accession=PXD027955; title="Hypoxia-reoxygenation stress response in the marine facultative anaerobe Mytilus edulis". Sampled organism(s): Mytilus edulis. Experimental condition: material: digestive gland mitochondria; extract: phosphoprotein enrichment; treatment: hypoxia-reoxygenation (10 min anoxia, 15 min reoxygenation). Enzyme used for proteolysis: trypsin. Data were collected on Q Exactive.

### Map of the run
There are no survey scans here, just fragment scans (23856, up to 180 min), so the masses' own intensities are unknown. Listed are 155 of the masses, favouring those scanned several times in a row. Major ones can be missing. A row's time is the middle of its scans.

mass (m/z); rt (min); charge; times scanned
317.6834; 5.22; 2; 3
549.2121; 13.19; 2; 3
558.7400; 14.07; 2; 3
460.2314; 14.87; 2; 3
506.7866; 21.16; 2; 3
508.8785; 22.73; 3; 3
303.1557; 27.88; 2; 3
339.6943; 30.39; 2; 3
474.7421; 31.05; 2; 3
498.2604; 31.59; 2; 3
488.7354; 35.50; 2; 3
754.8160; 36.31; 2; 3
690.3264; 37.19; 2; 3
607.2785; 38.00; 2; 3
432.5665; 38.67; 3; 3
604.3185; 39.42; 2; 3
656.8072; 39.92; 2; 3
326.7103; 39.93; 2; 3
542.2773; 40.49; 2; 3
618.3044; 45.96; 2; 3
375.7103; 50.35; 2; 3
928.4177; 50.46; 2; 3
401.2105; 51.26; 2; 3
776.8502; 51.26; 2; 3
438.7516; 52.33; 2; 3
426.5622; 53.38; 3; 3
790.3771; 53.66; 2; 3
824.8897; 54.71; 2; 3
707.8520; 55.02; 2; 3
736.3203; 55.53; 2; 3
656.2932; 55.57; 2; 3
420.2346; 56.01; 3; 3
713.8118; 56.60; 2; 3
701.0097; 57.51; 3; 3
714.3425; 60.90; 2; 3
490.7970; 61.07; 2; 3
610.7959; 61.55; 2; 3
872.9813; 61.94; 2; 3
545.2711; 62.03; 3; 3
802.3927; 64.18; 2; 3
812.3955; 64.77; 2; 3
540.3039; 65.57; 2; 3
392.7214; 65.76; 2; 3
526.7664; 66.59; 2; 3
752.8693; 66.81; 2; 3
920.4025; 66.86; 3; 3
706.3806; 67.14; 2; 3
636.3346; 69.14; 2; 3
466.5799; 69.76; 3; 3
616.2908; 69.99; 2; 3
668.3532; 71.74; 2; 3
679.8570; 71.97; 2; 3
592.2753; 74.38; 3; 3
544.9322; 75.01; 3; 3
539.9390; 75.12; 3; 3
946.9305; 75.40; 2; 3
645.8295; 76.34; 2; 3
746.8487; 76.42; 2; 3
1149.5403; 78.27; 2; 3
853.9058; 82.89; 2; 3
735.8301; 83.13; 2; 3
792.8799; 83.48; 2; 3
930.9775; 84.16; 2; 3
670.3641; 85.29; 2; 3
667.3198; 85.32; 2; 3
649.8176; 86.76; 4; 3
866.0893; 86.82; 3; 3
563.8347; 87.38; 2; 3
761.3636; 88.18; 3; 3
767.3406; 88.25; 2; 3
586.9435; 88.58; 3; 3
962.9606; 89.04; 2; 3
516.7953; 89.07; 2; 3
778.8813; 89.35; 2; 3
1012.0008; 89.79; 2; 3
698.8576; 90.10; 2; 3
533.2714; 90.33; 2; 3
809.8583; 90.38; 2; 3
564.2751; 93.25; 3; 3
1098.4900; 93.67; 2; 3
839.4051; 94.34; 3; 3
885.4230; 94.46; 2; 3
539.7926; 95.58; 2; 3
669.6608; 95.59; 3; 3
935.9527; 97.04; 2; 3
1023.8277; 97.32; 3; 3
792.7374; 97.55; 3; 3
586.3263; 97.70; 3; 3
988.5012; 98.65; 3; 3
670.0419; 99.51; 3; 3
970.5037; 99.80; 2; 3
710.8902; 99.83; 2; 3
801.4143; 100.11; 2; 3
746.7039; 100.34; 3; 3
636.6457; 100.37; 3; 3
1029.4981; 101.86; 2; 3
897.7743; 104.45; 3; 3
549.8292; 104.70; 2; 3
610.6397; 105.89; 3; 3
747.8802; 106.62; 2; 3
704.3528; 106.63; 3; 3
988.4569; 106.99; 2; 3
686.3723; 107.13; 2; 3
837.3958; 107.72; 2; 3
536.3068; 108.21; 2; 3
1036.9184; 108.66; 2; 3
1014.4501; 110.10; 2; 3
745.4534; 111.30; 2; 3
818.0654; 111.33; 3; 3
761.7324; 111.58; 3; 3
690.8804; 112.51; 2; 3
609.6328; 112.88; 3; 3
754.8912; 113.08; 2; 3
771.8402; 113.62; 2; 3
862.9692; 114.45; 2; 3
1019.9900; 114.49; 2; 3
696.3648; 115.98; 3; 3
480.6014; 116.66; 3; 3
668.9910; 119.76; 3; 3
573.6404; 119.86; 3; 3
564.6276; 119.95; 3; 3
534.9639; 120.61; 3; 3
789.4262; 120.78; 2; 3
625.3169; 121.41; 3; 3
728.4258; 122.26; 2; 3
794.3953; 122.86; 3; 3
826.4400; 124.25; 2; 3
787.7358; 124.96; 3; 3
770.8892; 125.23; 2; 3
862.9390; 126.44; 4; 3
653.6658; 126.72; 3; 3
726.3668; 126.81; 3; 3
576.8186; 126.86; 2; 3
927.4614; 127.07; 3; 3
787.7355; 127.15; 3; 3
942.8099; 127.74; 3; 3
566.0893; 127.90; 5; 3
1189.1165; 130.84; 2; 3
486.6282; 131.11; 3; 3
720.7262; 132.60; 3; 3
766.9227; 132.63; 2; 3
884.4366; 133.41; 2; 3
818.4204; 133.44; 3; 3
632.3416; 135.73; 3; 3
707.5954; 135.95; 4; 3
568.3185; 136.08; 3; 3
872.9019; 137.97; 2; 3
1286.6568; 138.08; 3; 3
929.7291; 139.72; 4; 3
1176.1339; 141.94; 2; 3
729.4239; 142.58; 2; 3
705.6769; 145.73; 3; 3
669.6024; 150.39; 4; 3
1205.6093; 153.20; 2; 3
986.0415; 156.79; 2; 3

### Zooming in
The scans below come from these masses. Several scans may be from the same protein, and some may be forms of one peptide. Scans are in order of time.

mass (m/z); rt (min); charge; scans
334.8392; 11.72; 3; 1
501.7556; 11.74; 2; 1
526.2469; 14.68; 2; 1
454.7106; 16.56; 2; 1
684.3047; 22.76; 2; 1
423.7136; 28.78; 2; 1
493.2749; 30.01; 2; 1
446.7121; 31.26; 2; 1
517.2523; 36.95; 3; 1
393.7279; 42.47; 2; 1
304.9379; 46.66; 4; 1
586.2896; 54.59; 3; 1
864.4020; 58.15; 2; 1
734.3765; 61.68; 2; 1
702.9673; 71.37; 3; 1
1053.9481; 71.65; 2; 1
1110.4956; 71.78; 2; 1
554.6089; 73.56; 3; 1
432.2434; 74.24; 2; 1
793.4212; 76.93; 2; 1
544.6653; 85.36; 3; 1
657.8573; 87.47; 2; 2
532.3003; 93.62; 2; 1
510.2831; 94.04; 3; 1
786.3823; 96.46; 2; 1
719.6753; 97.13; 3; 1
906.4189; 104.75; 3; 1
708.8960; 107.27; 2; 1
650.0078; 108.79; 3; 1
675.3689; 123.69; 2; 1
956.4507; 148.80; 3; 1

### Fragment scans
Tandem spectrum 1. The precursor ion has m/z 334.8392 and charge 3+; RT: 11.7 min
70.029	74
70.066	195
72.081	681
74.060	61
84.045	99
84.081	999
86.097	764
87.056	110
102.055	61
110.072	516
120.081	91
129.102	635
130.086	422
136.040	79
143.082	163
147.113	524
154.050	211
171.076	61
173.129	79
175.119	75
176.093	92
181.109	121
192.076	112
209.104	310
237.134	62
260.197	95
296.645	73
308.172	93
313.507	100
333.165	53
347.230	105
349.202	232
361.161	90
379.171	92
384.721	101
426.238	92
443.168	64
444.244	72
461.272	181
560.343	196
Ions assigned: imm. V (72.081), y1 2+ (74.060), imm. K-NH3 (84.081), imm. L/I (86.097), imm. N (87.056), imm. H (110.072), y1-H2O (129.102), y1-NH3 (130.086), y1 (147.113), b2-CH4SO (171.076), int. AH-CO (181.109), int. AH (209.104), int. HV (237.134), y2 (260.197), int. AHV (308.172), prec-CH4SO 3+ (313.507), y3 (347.230), y6 2+ (349.202), b4-CH4SO (379.171), y7 2+ (384.721), b4 (443.168), y4-NH3 (444.244), y4 (461.272), y5 (560.343)
Candidate: SM(ox)AHVNSLK
P(correct): 0.50
Alternatives: SMSHVNSLK [0.45]
The evidence is split between these peptides.
From: Anion exchange protein (MEDL_18533, A0A8S3R493), if the peptide is right

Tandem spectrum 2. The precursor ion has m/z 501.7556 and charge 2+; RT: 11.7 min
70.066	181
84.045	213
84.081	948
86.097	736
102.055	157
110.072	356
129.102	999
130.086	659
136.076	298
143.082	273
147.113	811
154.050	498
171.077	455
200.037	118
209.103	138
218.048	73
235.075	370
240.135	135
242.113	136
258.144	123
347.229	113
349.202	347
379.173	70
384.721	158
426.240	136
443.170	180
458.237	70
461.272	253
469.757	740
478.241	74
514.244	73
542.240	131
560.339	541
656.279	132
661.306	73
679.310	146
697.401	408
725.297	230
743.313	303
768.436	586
Ions assigned: imm. K-NH3 (84.081), imm. L/I (86.097), imm. H (110.072), y1-H2O (129.102), y1-NH3 (130.086), y1 (147.113), b2-CH4SO (171.077), int. AH (209.103), b2 (235.075), b3-CH4SO (242.113), y3 (347.229), y6 2+ (349.202), b4-CH4SO (379.173), y7 2+ (384.721), y8-CH4SO 2+ (426.240), b4 (443.170), y8 2+ (458.237), y4 (461.272), prec-CH4SO 2+ (469.757), b5-CH4SO (478.241), a5 (514.244), b5 (542.240), y5 (560.339), b6 (656.279), y6 (697.401), b7-H2O (725.297), b7 (743.313), y7 (768.436)
Candidate: SM(ox)AHVNSLK
P(correct): 0.99
From: Anion exchange protein (MEDL_18533, A0A8S3R493)

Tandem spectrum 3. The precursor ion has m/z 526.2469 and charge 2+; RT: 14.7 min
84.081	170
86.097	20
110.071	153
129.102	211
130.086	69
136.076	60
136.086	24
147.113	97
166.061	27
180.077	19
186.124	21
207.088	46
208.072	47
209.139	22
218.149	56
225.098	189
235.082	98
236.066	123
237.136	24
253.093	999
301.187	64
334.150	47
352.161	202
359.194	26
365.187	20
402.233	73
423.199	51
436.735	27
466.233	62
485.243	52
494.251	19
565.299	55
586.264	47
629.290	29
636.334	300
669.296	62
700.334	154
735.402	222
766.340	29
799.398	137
Ions assigned: imm. K-NH3 (84.081), imm. H (110.071), y1-H2O (129.102), y1-NH3 (130.086), imm. Y (136.076), y1 (147.113), int. HV-CO (209.139), y2 (218.149), a2 (225.098), b2-H2O (235.082), int. HV (237.136), b2 (253.093), y3-CH4SO (301.187), b3-H2O (334.150), b3 (352.161), y3 (365.187), y4-CH4SO (402.233), b4 (423.199), y4 (466.233), prec-CH4SO 2+ (494.251), y5-CH4SO (565.299), b5 (586.264), y5 (629.290), y6-CH4SO (636.334), b6-H2O (669.296), y6 (700.334), y7-CH4SO (735.402), y7 (799.398)
Candidate: DHVAYTM(ox)AK
P(correct): 0.99
From: Hydroxysteroid dehydrogenase-like protein 2 (MEDL_53305, A0A8S3U654)

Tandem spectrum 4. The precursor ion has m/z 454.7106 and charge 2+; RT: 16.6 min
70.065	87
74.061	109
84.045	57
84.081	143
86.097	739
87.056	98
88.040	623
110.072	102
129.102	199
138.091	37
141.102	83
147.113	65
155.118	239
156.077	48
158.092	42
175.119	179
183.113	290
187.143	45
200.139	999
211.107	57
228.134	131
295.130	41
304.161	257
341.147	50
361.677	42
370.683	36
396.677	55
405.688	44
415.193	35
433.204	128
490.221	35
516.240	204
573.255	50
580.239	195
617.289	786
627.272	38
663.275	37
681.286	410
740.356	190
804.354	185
Ions assigned: imm. T (74.061), imm. E-H2O (84.045), imm. L/I (86.097), a1 (87.056), y1-NH3 (158.092), y1 (175.119), a2 (200.139), b2-NH3 (211.107), b2 (228.134), y2 (304.161), y5 2+ (341.147), y3-H2O (415.193), y3 (433.204), y4-CH4SO (516.240), y4 (580.239), y5-CH4SO (617.289), y5-H2O (663.275), y5 (681.286)
Candidate: NLTM(ox)EER
P(correct): 0.99
From: Uncharacterized protein (MEDL_11222, A0A8S3QT49)

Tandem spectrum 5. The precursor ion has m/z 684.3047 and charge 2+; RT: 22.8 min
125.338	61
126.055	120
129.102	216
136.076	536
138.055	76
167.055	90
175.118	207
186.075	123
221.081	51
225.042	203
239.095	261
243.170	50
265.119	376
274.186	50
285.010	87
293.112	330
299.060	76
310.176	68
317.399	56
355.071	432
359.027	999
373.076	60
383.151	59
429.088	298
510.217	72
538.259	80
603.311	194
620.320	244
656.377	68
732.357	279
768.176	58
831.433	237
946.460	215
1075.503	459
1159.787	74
Ions assigned: imm. Y (136.076), y1 (175.118), a2 (265.119), b2 (293.112), y9 2+ (538.259), y5 (603.311), y6 (732.357), y7 (831.433), y8 (946.460), y9 (1075.503)
Candidate: YEEDVEENGKR
P(correct): 0.99
From: Anion exchange protein (MEDL_18533, A0A8S3R493)

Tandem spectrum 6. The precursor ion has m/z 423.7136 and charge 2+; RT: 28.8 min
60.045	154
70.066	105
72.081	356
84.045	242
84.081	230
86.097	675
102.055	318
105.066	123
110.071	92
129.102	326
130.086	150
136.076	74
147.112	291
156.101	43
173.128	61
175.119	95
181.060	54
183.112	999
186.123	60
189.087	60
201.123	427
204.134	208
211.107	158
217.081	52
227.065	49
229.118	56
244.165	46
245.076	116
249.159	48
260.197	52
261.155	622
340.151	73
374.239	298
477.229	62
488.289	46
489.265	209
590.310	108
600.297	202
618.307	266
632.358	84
Ions assigned: imm. V (72.081), imm. E-H2O (84.045), imm. K-NH3 (84.081), imm. L/I (86.097), a1 (102.055), y1-H2O (129.102), y1-NH3 (130.086), y1 (147.112), y2-H2O (186.123), a2 (201.123), y2 (204.134), b2-H2O (211.107), int. ED-CO (217.081), int. ED-H2O (227.065), b2 (229.118), int. ED (245.076), y3 (261.155), b3-H2O (340.151), y4 (374.239), y5 (489.265), y6-H2O (600.297), y6 (618.307)
Candidate: EVEDLGGK
P(correct): 0.99
From: Hydroxysteroid dehydrogenase-like protein 2 (MEDL_53305, A0A8S3U654)

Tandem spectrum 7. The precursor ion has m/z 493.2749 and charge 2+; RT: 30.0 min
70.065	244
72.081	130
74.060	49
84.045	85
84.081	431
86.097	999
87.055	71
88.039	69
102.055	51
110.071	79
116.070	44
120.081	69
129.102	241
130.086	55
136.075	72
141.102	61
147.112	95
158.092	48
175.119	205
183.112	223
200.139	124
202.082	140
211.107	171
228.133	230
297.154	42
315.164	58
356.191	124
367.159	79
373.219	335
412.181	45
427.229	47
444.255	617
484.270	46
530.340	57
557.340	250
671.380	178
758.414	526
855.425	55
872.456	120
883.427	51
Ions assigned: imm. P (70.065), imm. T (74.060), imm. L/I (86.097), imm. N (87.055), y1-NH3 (158.092), y1 (175.119), a2 (200.139), int. NS (202.082), b2-NH3 (211.107), b2 (228.133), b3-H2O (297.154), b3 (315.164), y3-NH3 (356.191), y3 (373.219), b4-NH3 (412.181), y4-NH3 (427.229), y4 (444.255), prec-H2O 2+ (484.270), y5 (557.340), y6 (671.380), y7 (758.414), y8-NH3 (855.425), y8 (872.456)
Candidate: LNSNIAPTR
P(correct): 0.99
From: Phosphoinositide phospholipase C (MEDL_67255, A0A8S3VD46)

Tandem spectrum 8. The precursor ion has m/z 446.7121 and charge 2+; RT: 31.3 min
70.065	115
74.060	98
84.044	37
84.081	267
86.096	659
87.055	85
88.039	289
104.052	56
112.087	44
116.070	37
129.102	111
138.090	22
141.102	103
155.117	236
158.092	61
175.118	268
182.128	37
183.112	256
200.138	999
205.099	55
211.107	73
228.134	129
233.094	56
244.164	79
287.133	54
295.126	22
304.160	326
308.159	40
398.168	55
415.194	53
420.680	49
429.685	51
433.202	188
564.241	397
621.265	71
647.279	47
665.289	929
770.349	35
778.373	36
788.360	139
Compared with scan 4, this peptide measures about 16.00 Da lighter. The peaks in common include that scan's b2, y1, y2 and y3. Moved by the same mass: that scan's y4 to 564.241, y5 to 665.289.
Ions assigned: imm. T (74.060), imm. E-H2O (84.044), imm. L/I (86.096), a1 (87.055), imm. M (104.052), imm. R-NH3 (112.087), y1-NH3 (158.092), y1 (175.118), a2 (200.138), int. TM-CO (205.099), b2-NH3 (211.107), b2 (228.134), int. TM (233.094), y2-NH3 (287.133), y2 (304.160), y3-H2O (415.194), y3 (433.202), y4 (564.241), y5-H2O (647.279), y5 (665.289), y6 (778.373)
Candidate: NLTMEER
P(correct): 0.99
From: Uncharacterized protein (MEDL_11222, A0A8S3QT49)

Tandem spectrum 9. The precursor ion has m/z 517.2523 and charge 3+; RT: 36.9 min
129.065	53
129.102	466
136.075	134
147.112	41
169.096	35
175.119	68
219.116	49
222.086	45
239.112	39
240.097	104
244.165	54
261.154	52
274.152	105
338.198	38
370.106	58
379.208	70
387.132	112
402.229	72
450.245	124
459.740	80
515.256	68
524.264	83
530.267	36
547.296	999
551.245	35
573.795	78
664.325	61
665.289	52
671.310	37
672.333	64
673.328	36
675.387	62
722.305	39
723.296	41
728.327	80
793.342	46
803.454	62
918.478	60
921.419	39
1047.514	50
Ions assigned: int. GA (129.065), int. PA (169.096), y1 (175.119), b2-H2O (239.112), b2-NH3 (240.097), y5 2+ (274.152), y6 2+ (338.198), y3 (379.208), b3-NH3 (387.132), y8 2+ (402.229), y4 (450.245), y9 2+ (459.740), y10-H2O 2+ (515.256), y10 2+ (524.264), y5-NH3 (530.267), y5 (547.296), y11 2+ (573.795), y6 (675.387), y8 (803.454), y9 (918.478), y10 (1047.514)
Candidate: QQM(ox)VEDGAKPAFGR
P(correct): 0.99
From: Hydroxysteroid dehydrogenase-like protein 2 (MEDL_53305, A0A8S3U654)

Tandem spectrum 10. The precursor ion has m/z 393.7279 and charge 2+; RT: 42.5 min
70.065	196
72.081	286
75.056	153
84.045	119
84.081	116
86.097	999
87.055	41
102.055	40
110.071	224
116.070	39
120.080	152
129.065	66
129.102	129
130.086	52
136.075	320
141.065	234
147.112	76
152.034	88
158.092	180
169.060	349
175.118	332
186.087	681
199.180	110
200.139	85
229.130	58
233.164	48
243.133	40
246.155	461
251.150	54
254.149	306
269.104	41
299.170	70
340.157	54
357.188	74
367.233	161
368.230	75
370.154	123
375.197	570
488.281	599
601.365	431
Ions assigned: imm. Q-NH3 (84.045), imm. K-NH3 (84.081), imm. L/I (86.097), imm. N (87.055), y1-H2O (129.102), y1-NH3 (130.086), y1 (147.112), a2 (158.092), b2-NH3 (169.060), b2 (186.087), b3 (299.170), y3-H2O (357.188), y3 (375.197), y4 (488.281), y5 (601.365)
Candidate: QGIINNK
P(correct): 0.45
Alternatives: ANLNNLK [0.30]
The evidence is split between these peptides.
From: Uncharacterized protein (MEDL_3423, A0A8S3PWG5), if the peptide is right

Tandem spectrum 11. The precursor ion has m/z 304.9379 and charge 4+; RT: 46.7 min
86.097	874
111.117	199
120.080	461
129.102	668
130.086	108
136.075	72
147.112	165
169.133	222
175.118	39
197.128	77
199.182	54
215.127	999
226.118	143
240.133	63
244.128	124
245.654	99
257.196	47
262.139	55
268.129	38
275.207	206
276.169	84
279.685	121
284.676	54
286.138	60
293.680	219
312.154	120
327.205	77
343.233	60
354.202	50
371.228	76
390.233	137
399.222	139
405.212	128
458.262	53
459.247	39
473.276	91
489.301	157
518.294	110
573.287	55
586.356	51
Ions assigned: imm. L/I (86.097), imm. F (120.080), y1-H2O (129.102), y1-NH3 (130.086), y1 (147.112), int. PV-CO (169.133), int. PV (197.128), int. DK (244.128), y2-H2O (257.196), y2 (275.207), b2 (276.169), y5-H2O 2+ (284.676), y5 2+ (293.680), int. PVD (312.154), int. KEL (371.228), y3 (390.233), b3 (405.212), y4 (489.301), b4 (518.294), y5 (586.356)
Candidate: FKELLPVDKK
P(correct): 0.99
From: E1.1.1.30 (MEDL_68678, A0A8S3VJH1)

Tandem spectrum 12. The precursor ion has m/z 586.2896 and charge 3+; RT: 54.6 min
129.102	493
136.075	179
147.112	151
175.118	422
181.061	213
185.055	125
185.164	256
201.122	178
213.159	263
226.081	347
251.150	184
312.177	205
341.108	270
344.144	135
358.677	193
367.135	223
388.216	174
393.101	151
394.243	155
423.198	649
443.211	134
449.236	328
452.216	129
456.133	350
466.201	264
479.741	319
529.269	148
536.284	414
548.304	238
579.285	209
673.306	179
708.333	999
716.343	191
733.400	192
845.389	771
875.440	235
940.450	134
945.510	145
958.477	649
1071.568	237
Ions assigned: y1 (175.118), int. IV-CO (185.164), int. IV (213.159), b2-H2O (226.081), int. LH (251.150), y2 (312.177), b3-H2O (341.108), int. DDI (344.144), y6 2+ (423.198), int. DDIV (443.211), y3 (449.236), b4-H2O (456.133), y7 2+ (479.741), y8 2+ (536.284), y4 (548.304), y5 (708.333), y6 (845.389), y7 (958.477), y8 (1071.568)
Candidate: ENDDIVILHC(cam)VHHR
P(correct): 0.99
From: UspA domain-containing protein (MEDL_44993, A0A8S3TPE3)

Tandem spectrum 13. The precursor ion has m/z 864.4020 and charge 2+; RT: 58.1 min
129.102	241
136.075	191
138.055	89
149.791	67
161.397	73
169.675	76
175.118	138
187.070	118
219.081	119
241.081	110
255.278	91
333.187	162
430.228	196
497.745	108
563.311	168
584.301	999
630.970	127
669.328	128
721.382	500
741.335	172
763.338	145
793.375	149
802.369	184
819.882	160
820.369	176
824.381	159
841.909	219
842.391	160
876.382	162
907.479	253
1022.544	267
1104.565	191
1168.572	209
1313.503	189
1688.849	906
Ions assigned: y1 (175.118), y5 (563.311), y7 (721.382), y9 (907.479), y11-CH4SO (1104.565)
Candidate: SSTDPAM(ox)NSVASSLSTR selected as M+1
P(correct): 0.90
From: von Willebrand factor A domain-containing protein 8 (MEDL_28533, A0A8S3S2G1)

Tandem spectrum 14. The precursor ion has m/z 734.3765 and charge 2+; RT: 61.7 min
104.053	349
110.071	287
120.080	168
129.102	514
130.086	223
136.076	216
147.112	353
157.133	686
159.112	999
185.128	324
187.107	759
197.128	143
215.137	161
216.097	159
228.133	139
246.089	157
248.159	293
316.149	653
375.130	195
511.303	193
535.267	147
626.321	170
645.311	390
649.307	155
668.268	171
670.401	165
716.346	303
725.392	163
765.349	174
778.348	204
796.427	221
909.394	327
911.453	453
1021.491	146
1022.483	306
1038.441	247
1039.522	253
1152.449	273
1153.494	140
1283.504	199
Ions assigned: imm. H (110.071), y1-H2O (129.102), y1-NH3 (130.086), y1 (147.112), a2 (159.112), b2 (187.107), int. VQ (228.133), b3 (316.149), y4 (511.303), y5 (626.321), y6 (725.392), y7 (796.427), y8 (911.453), y9-NH3 (1022.483), y9 (1039.522)
Candidate: SVEIQDAVDHVQK
P(correct): 0.99
From: E1.1.1.30 (MEDL_68678, A0A8S3VJH1)

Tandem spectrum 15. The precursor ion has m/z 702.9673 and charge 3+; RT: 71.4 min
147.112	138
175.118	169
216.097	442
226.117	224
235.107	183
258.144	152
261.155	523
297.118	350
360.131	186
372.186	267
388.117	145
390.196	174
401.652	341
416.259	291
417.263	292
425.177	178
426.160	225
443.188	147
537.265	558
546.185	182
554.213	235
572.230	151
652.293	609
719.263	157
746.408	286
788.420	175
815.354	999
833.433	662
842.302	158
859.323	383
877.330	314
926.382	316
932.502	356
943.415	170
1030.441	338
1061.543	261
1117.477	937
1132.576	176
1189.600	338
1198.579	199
Ions assigned: y1 (147.112), int. SQ (216.097), int. GIS (258.144), y2 (261.155), b3-NH3 (297.118), y3-H2O (372.186), y3 (390.196), b4-H2O (425.177), b4-NH3 (426.160), b4 (443.188), y4 (537.265), b5-H2O (554.213), b5 (572.230), y5 (652.293), b6 (719.263), y6 (815.354), b8-H2O (859.323), b8 (877.330), y7-NH3 (926.382), y7 (943.415), y8 (1030.441), y9 (1117.477)
Candidate: QGQEEM(ox)TGISSQYDFENK
P(correct): 0.99
From: Uncharacterized protein (MEDL_11222, A0A8S3QT49)

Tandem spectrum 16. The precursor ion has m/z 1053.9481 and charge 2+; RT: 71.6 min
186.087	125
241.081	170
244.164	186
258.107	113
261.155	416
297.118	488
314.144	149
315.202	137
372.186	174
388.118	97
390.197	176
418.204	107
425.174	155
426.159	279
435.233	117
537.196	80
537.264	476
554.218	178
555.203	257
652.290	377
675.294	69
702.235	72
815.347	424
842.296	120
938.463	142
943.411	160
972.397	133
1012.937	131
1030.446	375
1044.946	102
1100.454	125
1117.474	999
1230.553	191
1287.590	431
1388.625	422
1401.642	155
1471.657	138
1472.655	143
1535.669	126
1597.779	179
Same neutral mass as scan 15, at another charge and at about the same time. Shared peaks include scan 15's y2, y3, y4, y5, y6, y7, y8 and y9.
Ions assigned: b2 (186.087), int. QE (258.107), y2 (261.155), b3-NH3 (297.118), b3 (314.144), y3-H2O (372.186), y3 (390.197), b4-H2O (425.174), b4-NH3 (426.159), y4 (537.264), b5-H2O (554.218), b5-NH3 (555.203), y5 (652.290), b6-NH3 (702.235), y6 (815.347), y7 (943.411), b9-H2O (972.397), y8 (1030.446), prec-H2O 2+ (1044.946), y9-NH3 (1100.454), y9 (1117.474), y10 (1230.553), y11 (1287.590), y12 (1388.625), y13-CH4SO (1471.657), y13-CH4SO isotope (1472.655), y13 (1535.669)
Candidate: QGQEEM(ox)TGISSQYDFENK
P(correct): 0.99
From: Uncharacterized protein (MEDL_11222, A0A8S3QT49)

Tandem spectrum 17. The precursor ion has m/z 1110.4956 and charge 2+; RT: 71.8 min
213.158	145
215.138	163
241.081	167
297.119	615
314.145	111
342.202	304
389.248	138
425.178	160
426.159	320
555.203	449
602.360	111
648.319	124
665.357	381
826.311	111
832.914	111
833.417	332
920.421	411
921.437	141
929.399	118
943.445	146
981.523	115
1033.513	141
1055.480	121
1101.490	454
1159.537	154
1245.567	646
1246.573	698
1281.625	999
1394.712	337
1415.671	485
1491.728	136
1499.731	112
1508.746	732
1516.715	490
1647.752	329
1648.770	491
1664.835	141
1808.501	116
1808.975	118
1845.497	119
Ions assigned: b3-NH3 (297.119), b3 (314.145), y3 (389.248), b4-H2O (425.178), b4-NH3 (426.159), b5-NH3 (555.203), y5 (665.357), y7 (943.445), y10 (1245.567), y10 isotope (1246.573), y12 (1415.671), y13 (1516.715), y14 (1647.752)
Candidate: QGQEEMTGISSQYDFENKK selected as M+1
P(correct): 0.90
From: Uncharacterized protein (MEDL_11222, A0A8S3QT49)

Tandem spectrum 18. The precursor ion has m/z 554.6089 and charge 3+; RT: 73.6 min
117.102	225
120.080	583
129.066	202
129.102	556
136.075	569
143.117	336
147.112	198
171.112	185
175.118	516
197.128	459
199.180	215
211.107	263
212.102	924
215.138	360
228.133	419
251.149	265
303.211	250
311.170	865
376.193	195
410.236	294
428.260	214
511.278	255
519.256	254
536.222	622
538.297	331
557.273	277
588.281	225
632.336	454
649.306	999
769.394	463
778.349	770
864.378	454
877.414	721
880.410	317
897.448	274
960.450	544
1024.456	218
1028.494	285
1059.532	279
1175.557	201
Ions assigned: imm. F (120.080), y1 (175.118), y6-H2O 2+ (376.193), y4 (519.256), y9 2+ (588.281), y5 (632.336), y6 (769.394), y7-NH3 (880.410), y7 (897.448), y8 (1028.494), y9 (1175.557)
Candidate: TGTNLFMQHLESQR
P(correct): 0.99
From: Uncharacterized protein (MEDL_24036, A0A8S3RNQ2)
Probable second peptide in the scan: VQPNVVM(ox)VELC(cam)NSR [z=3] - b2 (228.133), y4 (536.222), b5 (538.297), y5 (649.306), y6 (778.349), y7 (877.414), y8 (1024.456)

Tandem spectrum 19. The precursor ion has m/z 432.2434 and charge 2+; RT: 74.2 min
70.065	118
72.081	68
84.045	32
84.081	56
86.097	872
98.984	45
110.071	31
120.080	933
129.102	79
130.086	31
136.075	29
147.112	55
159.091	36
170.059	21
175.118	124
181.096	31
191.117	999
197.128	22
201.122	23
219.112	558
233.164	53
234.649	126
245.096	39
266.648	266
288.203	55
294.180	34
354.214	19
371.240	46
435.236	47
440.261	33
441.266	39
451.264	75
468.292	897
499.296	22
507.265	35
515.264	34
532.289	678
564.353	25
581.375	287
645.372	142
Ions assigned: imm. P (70.065), imm. L/I (86.097), imm. F (120.080), y1 (175.118), a2 (191.117), b2 (219.112), y4-CH4SO 2+ (234.649), int. PM(ox) (245.096), y4 2+ (266.648), y2 (288.203), y3-CH4SO (371.240), y3 (435.236), y4-CH4SO (468.292), y4-NH3 (515.264), y4 (532.289), y5-CH4SO (581.375), y5 (645.372)
Candidate: AFLPM(ox)IR
P(correct): 0.99
From: E1.1.1.30 (MEDL_68678, A0A8S3VJH1)

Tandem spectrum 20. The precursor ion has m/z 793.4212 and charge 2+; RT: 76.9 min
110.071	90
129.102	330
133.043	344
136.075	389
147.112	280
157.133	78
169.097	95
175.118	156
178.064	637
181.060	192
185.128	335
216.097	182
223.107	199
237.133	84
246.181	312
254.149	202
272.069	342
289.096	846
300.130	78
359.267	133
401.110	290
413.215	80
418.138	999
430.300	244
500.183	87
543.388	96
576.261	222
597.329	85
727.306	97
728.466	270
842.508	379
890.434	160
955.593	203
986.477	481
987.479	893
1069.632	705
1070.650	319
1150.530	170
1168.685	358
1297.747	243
Ions assigned: y1-H2O (129.102), a1 (133.043), y1 (147.112), int. IA-CO (157.133), int. IA (185.128), y2 (246.181), b2-NH3 (272.069), b2 (289.096), int. NGQ (300.130), y3 (359.267), b3-NH3 (401.110), int. LNGQ (413.215), b3 (418.138), y4 (430.300), b4-NH3 (500.183), y5 (543.388), b6-NH3 (727.306), y7 (728.466), y8 (842.508), y9 (955.593), y10 (1069.632), y12 (1297.747)
Candidate: C(cam)QEVNLNGQIAIVK
P(correct): 0.99
From: E1.1.1.30 (MEDL_68678, A0A8S3VJH1)

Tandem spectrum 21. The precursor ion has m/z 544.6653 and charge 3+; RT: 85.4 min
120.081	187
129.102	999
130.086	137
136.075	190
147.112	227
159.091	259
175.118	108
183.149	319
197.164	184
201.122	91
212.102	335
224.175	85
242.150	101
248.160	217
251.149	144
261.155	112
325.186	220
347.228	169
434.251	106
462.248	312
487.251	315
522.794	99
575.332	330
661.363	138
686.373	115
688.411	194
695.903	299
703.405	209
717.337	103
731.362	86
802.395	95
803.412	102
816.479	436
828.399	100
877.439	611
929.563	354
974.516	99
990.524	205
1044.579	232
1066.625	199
Ions assigned: y1-H2O (129.102), y1-NH3 (130.086), y1 (147.112), b2-H2O (224.175), y2 (248.160), int. LPN (325.186), y3 (347.228), y5 (575.332), y6-NH3 (686.373), int. PNLHLI (688.411), y12 2+ (695.903), y7 (816.479), y8 (929.563), y9 (1066.625)
Candidate: KLPNLHLIQLDVTK
P(correct): 0.99
From: E1.1.1.30 (MEDL_68678, A0A8S3VJH1)

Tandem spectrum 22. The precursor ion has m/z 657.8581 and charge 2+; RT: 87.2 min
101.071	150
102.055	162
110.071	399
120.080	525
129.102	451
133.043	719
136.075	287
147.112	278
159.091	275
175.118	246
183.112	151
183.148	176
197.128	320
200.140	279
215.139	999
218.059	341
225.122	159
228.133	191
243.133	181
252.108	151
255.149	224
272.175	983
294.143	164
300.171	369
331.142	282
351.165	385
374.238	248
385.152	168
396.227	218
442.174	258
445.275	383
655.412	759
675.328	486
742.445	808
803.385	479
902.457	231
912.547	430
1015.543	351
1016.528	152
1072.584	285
Ions assigned: a1 (102.055), y1-H2O (129.102), imm. C(cam) (133.043), y1 (147.112), a2 (215.139), b2-H2O (225.122), b2 (243.133), int. IC(cam)G (331.142), y3 (374.238), b3-H2O (385.152), b4-H2O (442.174), y4 (445.275), y6 (655.412), y7 (742.445), y9 (912.547), y10 (1072.584)
Candidate: EIC(cam)GLSPIANIK
P(correct): 0.99
From: Phosphoinositide phospholipase C (MEDL_67255, A0A8S3VD46)

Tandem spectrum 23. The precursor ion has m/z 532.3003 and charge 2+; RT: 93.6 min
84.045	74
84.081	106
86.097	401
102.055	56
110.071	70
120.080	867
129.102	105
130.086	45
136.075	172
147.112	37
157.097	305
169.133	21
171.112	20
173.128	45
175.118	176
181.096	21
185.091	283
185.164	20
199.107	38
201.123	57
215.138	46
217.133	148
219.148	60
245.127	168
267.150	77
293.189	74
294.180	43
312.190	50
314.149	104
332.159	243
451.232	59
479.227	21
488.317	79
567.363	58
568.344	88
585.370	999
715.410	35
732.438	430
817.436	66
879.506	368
Ions assigned: imm. L/I (86.097), imm. F (120.080), a2 (157.097), int. PT-CO (171.112), y1 (175.118), int. PT-H2O (181.096), b2 (185.091), int. PT (199.107), int. TI (215.138), int. PF-CO (217.133), int. PF (245.127), y5 2+ (293.189), int. PTI-H2O (294.180), int. PTI (312.190), b3-H2O (314.149), b3 (332.159), a4 (451.232), b4 (479.227), y4 (488.317), y5-H2O (567.363), y5-NH3 (568.344), y5 (585.370), y6-NH3 (715.410), y6 (732.438), y7 (879.506)
Candidate: SPFFPTIVR
P(correct): 0.99
From: Anion exchange protein (MEDL_18533, A0A8S3R493)

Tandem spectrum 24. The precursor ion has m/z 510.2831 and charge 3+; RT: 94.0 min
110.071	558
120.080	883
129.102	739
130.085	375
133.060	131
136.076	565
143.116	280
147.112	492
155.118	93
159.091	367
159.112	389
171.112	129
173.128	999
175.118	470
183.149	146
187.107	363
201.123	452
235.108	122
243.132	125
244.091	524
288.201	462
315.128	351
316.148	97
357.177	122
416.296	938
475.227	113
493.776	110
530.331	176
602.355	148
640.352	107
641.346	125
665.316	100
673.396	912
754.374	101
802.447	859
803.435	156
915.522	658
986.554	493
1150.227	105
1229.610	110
Ions assigned: y1-H2O (129.102), y1-NH3 (130.085), y1 (147.112), a2 (159.112), b2 (187.107), int. DQA (315.128), int. SLD (316.148), int. LDQ (357.177), y3 (416.296), y5 (602.355), y6 (673.396), y7 (802.447), y8 (915.522), y9 (986.554)
Candidate: VSLDQALEAADIRK
P(correct): 0.99
From: von Willebrand factor A domain-containing protein 8 (MEDL_28533, A0A8S3S2G1)

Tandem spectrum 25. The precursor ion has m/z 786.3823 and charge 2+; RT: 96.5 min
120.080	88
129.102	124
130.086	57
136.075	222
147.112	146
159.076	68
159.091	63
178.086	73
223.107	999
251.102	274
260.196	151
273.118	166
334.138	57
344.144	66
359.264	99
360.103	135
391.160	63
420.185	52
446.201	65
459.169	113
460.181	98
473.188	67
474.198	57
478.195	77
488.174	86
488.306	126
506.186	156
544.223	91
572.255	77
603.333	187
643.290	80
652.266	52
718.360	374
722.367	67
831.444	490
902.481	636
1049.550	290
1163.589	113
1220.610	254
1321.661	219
Ions assigned: imm. F (120.080), y1-H2O (129.102), y1-NH3 (130.086), imm. Y (136.075), y1 (147.112), int. TG (159.076), a2 (223.107), b2 (251.102), y2 (260.196), int. TGN (273.118), b3-H2O (334.138), int. IDD (344.144), y3 (359.264), int. DDE (360.103), b4-H2O (391.160), int. TGNF (420.185), int. DDEV (459.169), int. IDDE (473.188), y4 (488.306), b5-NH3 (506.186), y5 (603.333), b6-H2O (652.266), y6 (718.360), y7 (831.444), y8 (902.481), y9 (1049.550), y10 (1163.589), y11 (1220.610), y12 (1321.661)
Candidate: SYTGNFAIDDEVLK
P(correct): 0.99
From: Hydroxysteroid dehydrogenase-like protein 2 (MEDL_53305, A0A8S3U654)

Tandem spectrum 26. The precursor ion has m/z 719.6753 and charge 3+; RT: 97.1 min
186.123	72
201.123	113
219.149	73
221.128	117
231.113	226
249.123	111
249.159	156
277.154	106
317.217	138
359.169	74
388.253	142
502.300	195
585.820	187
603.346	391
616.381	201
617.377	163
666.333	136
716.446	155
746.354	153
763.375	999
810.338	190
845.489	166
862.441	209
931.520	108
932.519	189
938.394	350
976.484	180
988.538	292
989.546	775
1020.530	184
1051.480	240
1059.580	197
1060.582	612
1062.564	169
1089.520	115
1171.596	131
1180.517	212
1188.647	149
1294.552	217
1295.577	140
Ions assigned: y3 (317.217), y4 (388.253), y5 (502.300), y6 (603.346), y7-NH3 (746.354), y7 (763.375), y8 (862.441), b8 (938.394), y9 (976.484), b9 (1051.480), b10 (1180.517), b11 (1294.552)
Candidate: AGLEWHEDLENVC(cam)TNAGLK selected as M+1
P(correct): 0.99
From: Phosphoinositide phospholipase C (MEDL_67255, A0A8S3VD46)

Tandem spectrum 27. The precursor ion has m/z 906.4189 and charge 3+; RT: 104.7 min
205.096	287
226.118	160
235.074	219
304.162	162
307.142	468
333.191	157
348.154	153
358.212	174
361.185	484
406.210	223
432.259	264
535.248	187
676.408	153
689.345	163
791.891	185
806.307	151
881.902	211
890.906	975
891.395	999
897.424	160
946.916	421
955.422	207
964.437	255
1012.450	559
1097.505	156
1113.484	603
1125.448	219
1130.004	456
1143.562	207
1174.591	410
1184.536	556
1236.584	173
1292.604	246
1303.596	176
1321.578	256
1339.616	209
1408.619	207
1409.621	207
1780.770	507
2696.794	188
Ions assigned: b2 (205.096), int. PGA (226.118), int. SM(ox) (235.074), b3 (304.162), y2 (307.142), a4 (333.191), int. SM(ox)I (348.154), b4 (361.185), y3 (406.210), y4 (535.248), y17-H2O 2+ (881.902), y17 2+ (890.906), y18-NH3 2+ (946.916), y8 (955.422), y9 (1012.450), y10 (1113.484), b12-H2O (1143.562), y11 (1184.536), y12-H2O (1303.596), y12 (1321.578), y13 (1408.619), y13 isotope (1409.621), y17 (1780.770)
Candidate: FGVGVSM(ox)IEPGAFSHATGFASDEVC(cam)K selected as M+1
P(correct): 0.99
From: E1.1.1.30 (MEDL_68678, A0A8S3VJH1)

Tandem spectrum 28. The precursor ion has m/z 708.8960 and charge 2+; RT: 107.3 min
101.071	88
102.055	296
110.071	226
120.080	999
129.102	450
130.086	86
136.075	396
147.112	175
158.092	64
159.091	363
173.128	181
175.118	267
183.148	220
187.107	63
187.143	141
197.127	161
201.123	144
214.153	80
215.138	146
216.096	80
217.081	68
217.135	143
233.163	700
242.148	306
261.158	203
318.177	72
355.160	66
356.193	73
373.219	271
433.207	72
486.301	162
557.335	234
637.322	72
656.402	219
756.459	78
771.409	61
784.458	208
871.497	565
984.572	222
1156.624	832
Ions assigned: imm. Q (101.071), imm. F (120.080), y1-NH3 (158.092), int. LS-CO (173.128), y1 (175.118), int. LS (201.123), int. SQ (216.096), a2 (233.163), b2 (261.158), b3 (318.177), y3-NH3 (356.193), y3 (373.219), b4 (433.207), y4 (486.301), y5 (557.335), y6 (656.402), y7 (784.458), y8 (871.497), y9 (984.572), y11 (1156.624)
Candidate: FIGDLSQVALPTR
P(correct): 0.99
From: a variant or close relative of Anion exchange protein (MEDL_18533, A0A8S3R493)

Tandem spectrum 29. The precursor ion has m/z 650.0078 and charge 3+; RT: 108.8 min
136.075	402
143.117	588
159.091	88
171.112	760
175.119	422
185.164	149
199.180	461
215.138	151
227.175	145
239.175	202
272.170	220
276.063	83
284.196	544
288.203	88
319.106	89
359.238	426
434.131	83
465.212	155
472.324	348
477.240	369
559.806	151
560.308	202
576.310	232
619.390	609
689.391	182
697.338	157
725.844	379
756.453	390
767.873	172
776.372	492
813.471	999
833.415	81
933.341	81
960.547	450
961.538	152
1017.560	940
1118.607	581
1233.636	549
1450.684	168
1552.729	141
Ions assigned: a2 (143.117), b2 (171.112), y1 (175.119), int. LI-CO (199.180), int. IT (215.138), int. LI (227.175), int. C(cam)D (276.063), b3 (284.196), y2 (288.203), int. TGC(cam) (319.106), y3 (359.238), int. TGC(cam)D (434.131), y4 (472.324), y10 2+ (559.806), y10 2+ isotope (560.308), y5 (619.390), y12 2+ (697.338), y13 2+ (725.844), y6 (756.453), y14 2+ (776.372), y7 (813.471), y8 (960.547), y9 (1017.560), y10 (1118.607), y11 (1233.636), y13 (1450.684)
Candidate: AVLITGC(cam)DTGFGHFIAIR
P(correct): 0.99
From: E1.1.1.30 (MEDL_68678, A0A8S3VJH1)

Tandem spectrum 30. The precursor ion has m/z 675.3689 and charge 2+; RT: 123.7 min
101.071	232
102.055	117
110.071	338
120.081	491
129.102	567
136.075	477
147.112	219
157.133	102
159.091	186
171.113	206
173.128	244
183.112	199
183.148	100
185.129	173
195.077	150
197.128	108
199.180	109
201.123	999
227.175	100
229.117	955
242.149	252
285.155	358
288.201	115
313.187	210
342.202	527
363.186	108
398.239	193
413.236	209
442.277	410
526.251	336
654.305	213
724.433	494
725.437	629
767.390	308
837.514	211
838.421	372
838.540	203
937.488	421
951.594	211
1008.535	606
Ions assigned: imm. Q (101.071), imm. E (102.055), y1-H2O (129.102), imm. Y (136.075), y1 (147.112), int. IA-CO (157.133), int. AV (171.113), int. IA (185.129), int. LI-CO (199.180), a2 (201.123), int. LI (227.175), b2 (229.117), int. IQ (242.149), int. AIQ (313.187), b3 (342.202), y3 (363.186), b4 (413.236), y4 (526.251), y5 (654.305), y6 (767.390), y7 (838.421), y8 (937.488), y9 (1008.535)
Candidate: DLIAVAIQYSEK
P(correct): 0.99
From: Dolichyl-diphosphooligosaccharide--protein glycosyltransferase subunit 1 (MEDL_34984, A0A8S3SIM7)

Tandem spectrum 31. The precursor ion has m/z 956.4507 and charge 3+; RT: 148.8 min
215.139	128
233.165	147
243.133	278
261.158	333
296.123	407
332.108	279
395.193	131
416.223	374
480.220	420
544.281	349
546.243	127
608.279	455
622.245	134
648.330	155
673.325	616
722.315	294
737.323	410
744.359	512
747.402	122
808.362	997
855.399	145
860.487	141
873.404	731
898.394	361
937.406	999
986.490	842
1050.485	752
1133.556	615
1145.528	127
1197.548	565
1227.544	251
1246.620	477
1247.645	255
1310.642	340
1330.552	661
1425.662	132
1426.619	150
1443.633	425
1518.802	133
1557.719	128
Ions assigned: int. LT (215.139), int. LF-CO (233.165), int. LE (243.133), int. LF (261.158), int. TDD (332.108), y4-CH4SO (416.223), y4 (480.220), y5-CH4SO (544.281), y5 (608.279), b6 (622.245), y6-CH4SO (673.325), y6 (737.323), y7-CH4SO (744.359), y7 (808.362), y8-CH4SO (873.404), b8 (898.394), y8 (937.406), y9-CH4SO (986.490), y9 (1050.485), y10-CH4SO (1133.556), y10 (1197.548), y11 (1310.642), b12 (1330.552), b13-NH3 (1426.619), b13 (1443.633), y13-H2O (1518.802)
Candidate: YASNADYLTTDDLLLFLEAEQGM(ox)TR selected as M+1
P(correct): 0.99
From: Phosphoinositide phospholipase C (MEDL_67255, A0A8S3VD46)

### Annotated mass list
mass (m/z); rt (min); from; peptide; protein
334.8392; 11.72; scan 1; SM(ox)AHVNSLK (uncertain); Anion exchange protein (A0A8S3R493), if the peptide is right
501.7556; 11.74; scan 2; SM(ox)AHVNSLK; Anion exchange protein (A0A8S3R493)
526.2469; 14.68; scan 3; DHVAYTM(ox)AK; Hydroxysteroid dehydrogenase-like protein 2 (A0A8S3U654)
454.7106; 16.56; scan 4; NLTM(ox)EER; Uncharacterized protein (A0A8S3QT49)
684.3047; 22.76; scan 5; YEEDVEENGKR; Anion exchange protein (A0A8S3R493)
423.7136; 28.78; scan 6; EVEDLGGK; Hydroxysteroid dehydrogenase-like protein 2 (A0A8S3U654)
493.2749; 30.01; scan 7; LNSNIAPTR; Phosphoinositide phospholipase C (A0A8S3VD46)
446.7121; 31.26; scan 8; NLTMEER; Uncharacterized protein (A0A8S3QT49)
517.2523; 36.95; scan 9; QQM(ox)VEDGAKPAFGR; Hydroxysteroid dehydrogenase-like protein 2 (A0A8S3U654)
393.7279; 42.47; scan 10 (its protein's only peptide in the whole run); QGIINNK (only a guess); Uncharacterized protein (A0A8S3PWG5), if the peptide is right (rests on one peptide)
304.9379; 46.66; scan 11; FKELLPVDKK; E1.1.1.30 (A0A8S3VJH1)
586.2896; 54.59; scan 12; ENDDIVILHC(cam)VHHR; UspA domain-containing protein (A0A8S3TPE3)
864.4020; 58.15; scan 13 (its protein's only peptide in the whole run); SSTDPAM(ox)NSVASSLSTR selected as M+1; von Willebrand factor A domain-containing protein 8 (A0A8S3S2G1) (rests on one peptide)
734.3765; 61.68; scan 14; SVEIQDAVDHVQK; E1.1.1.30 (A0A8S3VJH1)
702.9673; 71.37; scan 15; QGQEEM(ox)TGISSQYDFENK; Uncharacterized protein (A0A8S3QT49)
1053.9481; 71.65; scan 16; QGQEEM(ox)TGISSQYDFENK; Uncharacterized protein (A0A8S3QT49)
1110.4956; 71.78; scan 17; QGQEEMTGISSQYDFENKK selected as M+1; Uncharacterized protein (A0A8S3QT49)
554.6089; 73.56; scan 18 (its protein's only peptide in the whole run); TGTNLFMQHLESQR; Uncharacterized protein (A0A8S3RNQ2) (rests on one peptide)
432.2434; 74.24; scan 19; AFLPM(ox)IR; E1.1.1.30 (A0A8S3VJH1)
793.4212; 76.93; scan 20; C(cam)QEVNLNGQIAIVK; E1.1.1.30 (A0A8S3VJH1)
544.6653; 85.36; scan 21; KLPNLHLIQLDVTK; E1.1.1.30 (A0A8S3VJH1)
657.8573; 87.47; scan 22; EIC(cam)GLSPIANIK; Phosphoinositide phospholipase C (A0A8S3VD46)
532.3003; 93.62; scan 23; SPFFPTIVR; Anion exchange protein (A0A8S3R493)
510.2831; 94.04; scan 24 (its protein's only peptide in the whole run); VSLDQALEAADIRK; von Willebrand factor A domain-containing protein 8 (A0A8S3S2G1) (rests on one peptide)
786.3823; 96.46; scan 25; SYTGNFAIDDEVLK; Hydroxysteroid dehydrogenase-like protein 2 (A0A8S3U654)
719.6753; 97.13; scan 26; AGLEWHEDLENVC(cam)TNAGLK selected as M+1; Phosphoinositide phospholipase C (A0A8S3VD46)
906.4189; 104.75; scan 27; FGVGVSM(ox)IEPGAFSHATGFASDEVC(cam)K selected as M+1; E1.1.1.30 (A0A8S3VJH1)
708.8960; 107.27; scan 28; FIGDLSQVALPTR; a variant or close relative of Anion exchange protein (A0A8S3R493)
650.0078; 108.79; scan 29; AVLITGC(cam)DTGFGHFIAIR; E1.1.1.30 (A0A8S3VJH1)
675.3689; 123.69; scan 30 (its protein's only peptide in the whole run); DLIAVAIQYSEK; Dolichyl-diphosphooligosaccharide--protein glycosyltransferase subunit 1 (A0A8S3SIM7) (rests on one peptide)
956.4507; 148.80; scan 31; YASNADYLTTDDLLLFLEAEQGM(ox)TR selected as M+1; Phosphoinositide phospholipase C (A0A8S3VD46)

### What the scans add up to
- Scans 2, 5, 23 and 28: 4 peptides of Anion exchange protein (MEDL_18533, A0A8S3R493) or of its close relatives. Scan 1 may belong here too.
- Scans 3, 6, 9 and 25: 4 peptides of Hydroxysteroid dehydrogenase-like protein 2 (MEDL_53305, A0A8S3U654). These scans cover residues 60-67, 176-184, 252-265 and 298-311 of its 410 residues.
- Scans 4, 8, 15, 16 and 17: 3 peptides of Uncharacterized protein (MEDL_11222, A0A8S3QT49). These scans cover residues 483-489 and 560-578 of its 1413 residues.
- Scans 7, 22, 26 and 31: 4 peptides of Phosphoinositide phospholipase C (MEDL_67255, A0A8S3VD46). These scans cover residues 25-33, 79-103, 673-684 and 758-776 of its 981 residues.
- Scans 11, 14, 19, 20, 21, 27 and 29: 7 peptides of E1.1.1.30 (MEDL_68678, A0A8S3VJH1). These scans cover residues 50-77, 104-130, 161-181 and 226-251 of its 366 residues.
- Scans 13 and 24: 2 peptides of von Willebrand factor A domain-containing protein 8 (MEDL_28533, A0A8S3S2G1). These scans cover residues 620-636 and 672-685 of its 1779 residues.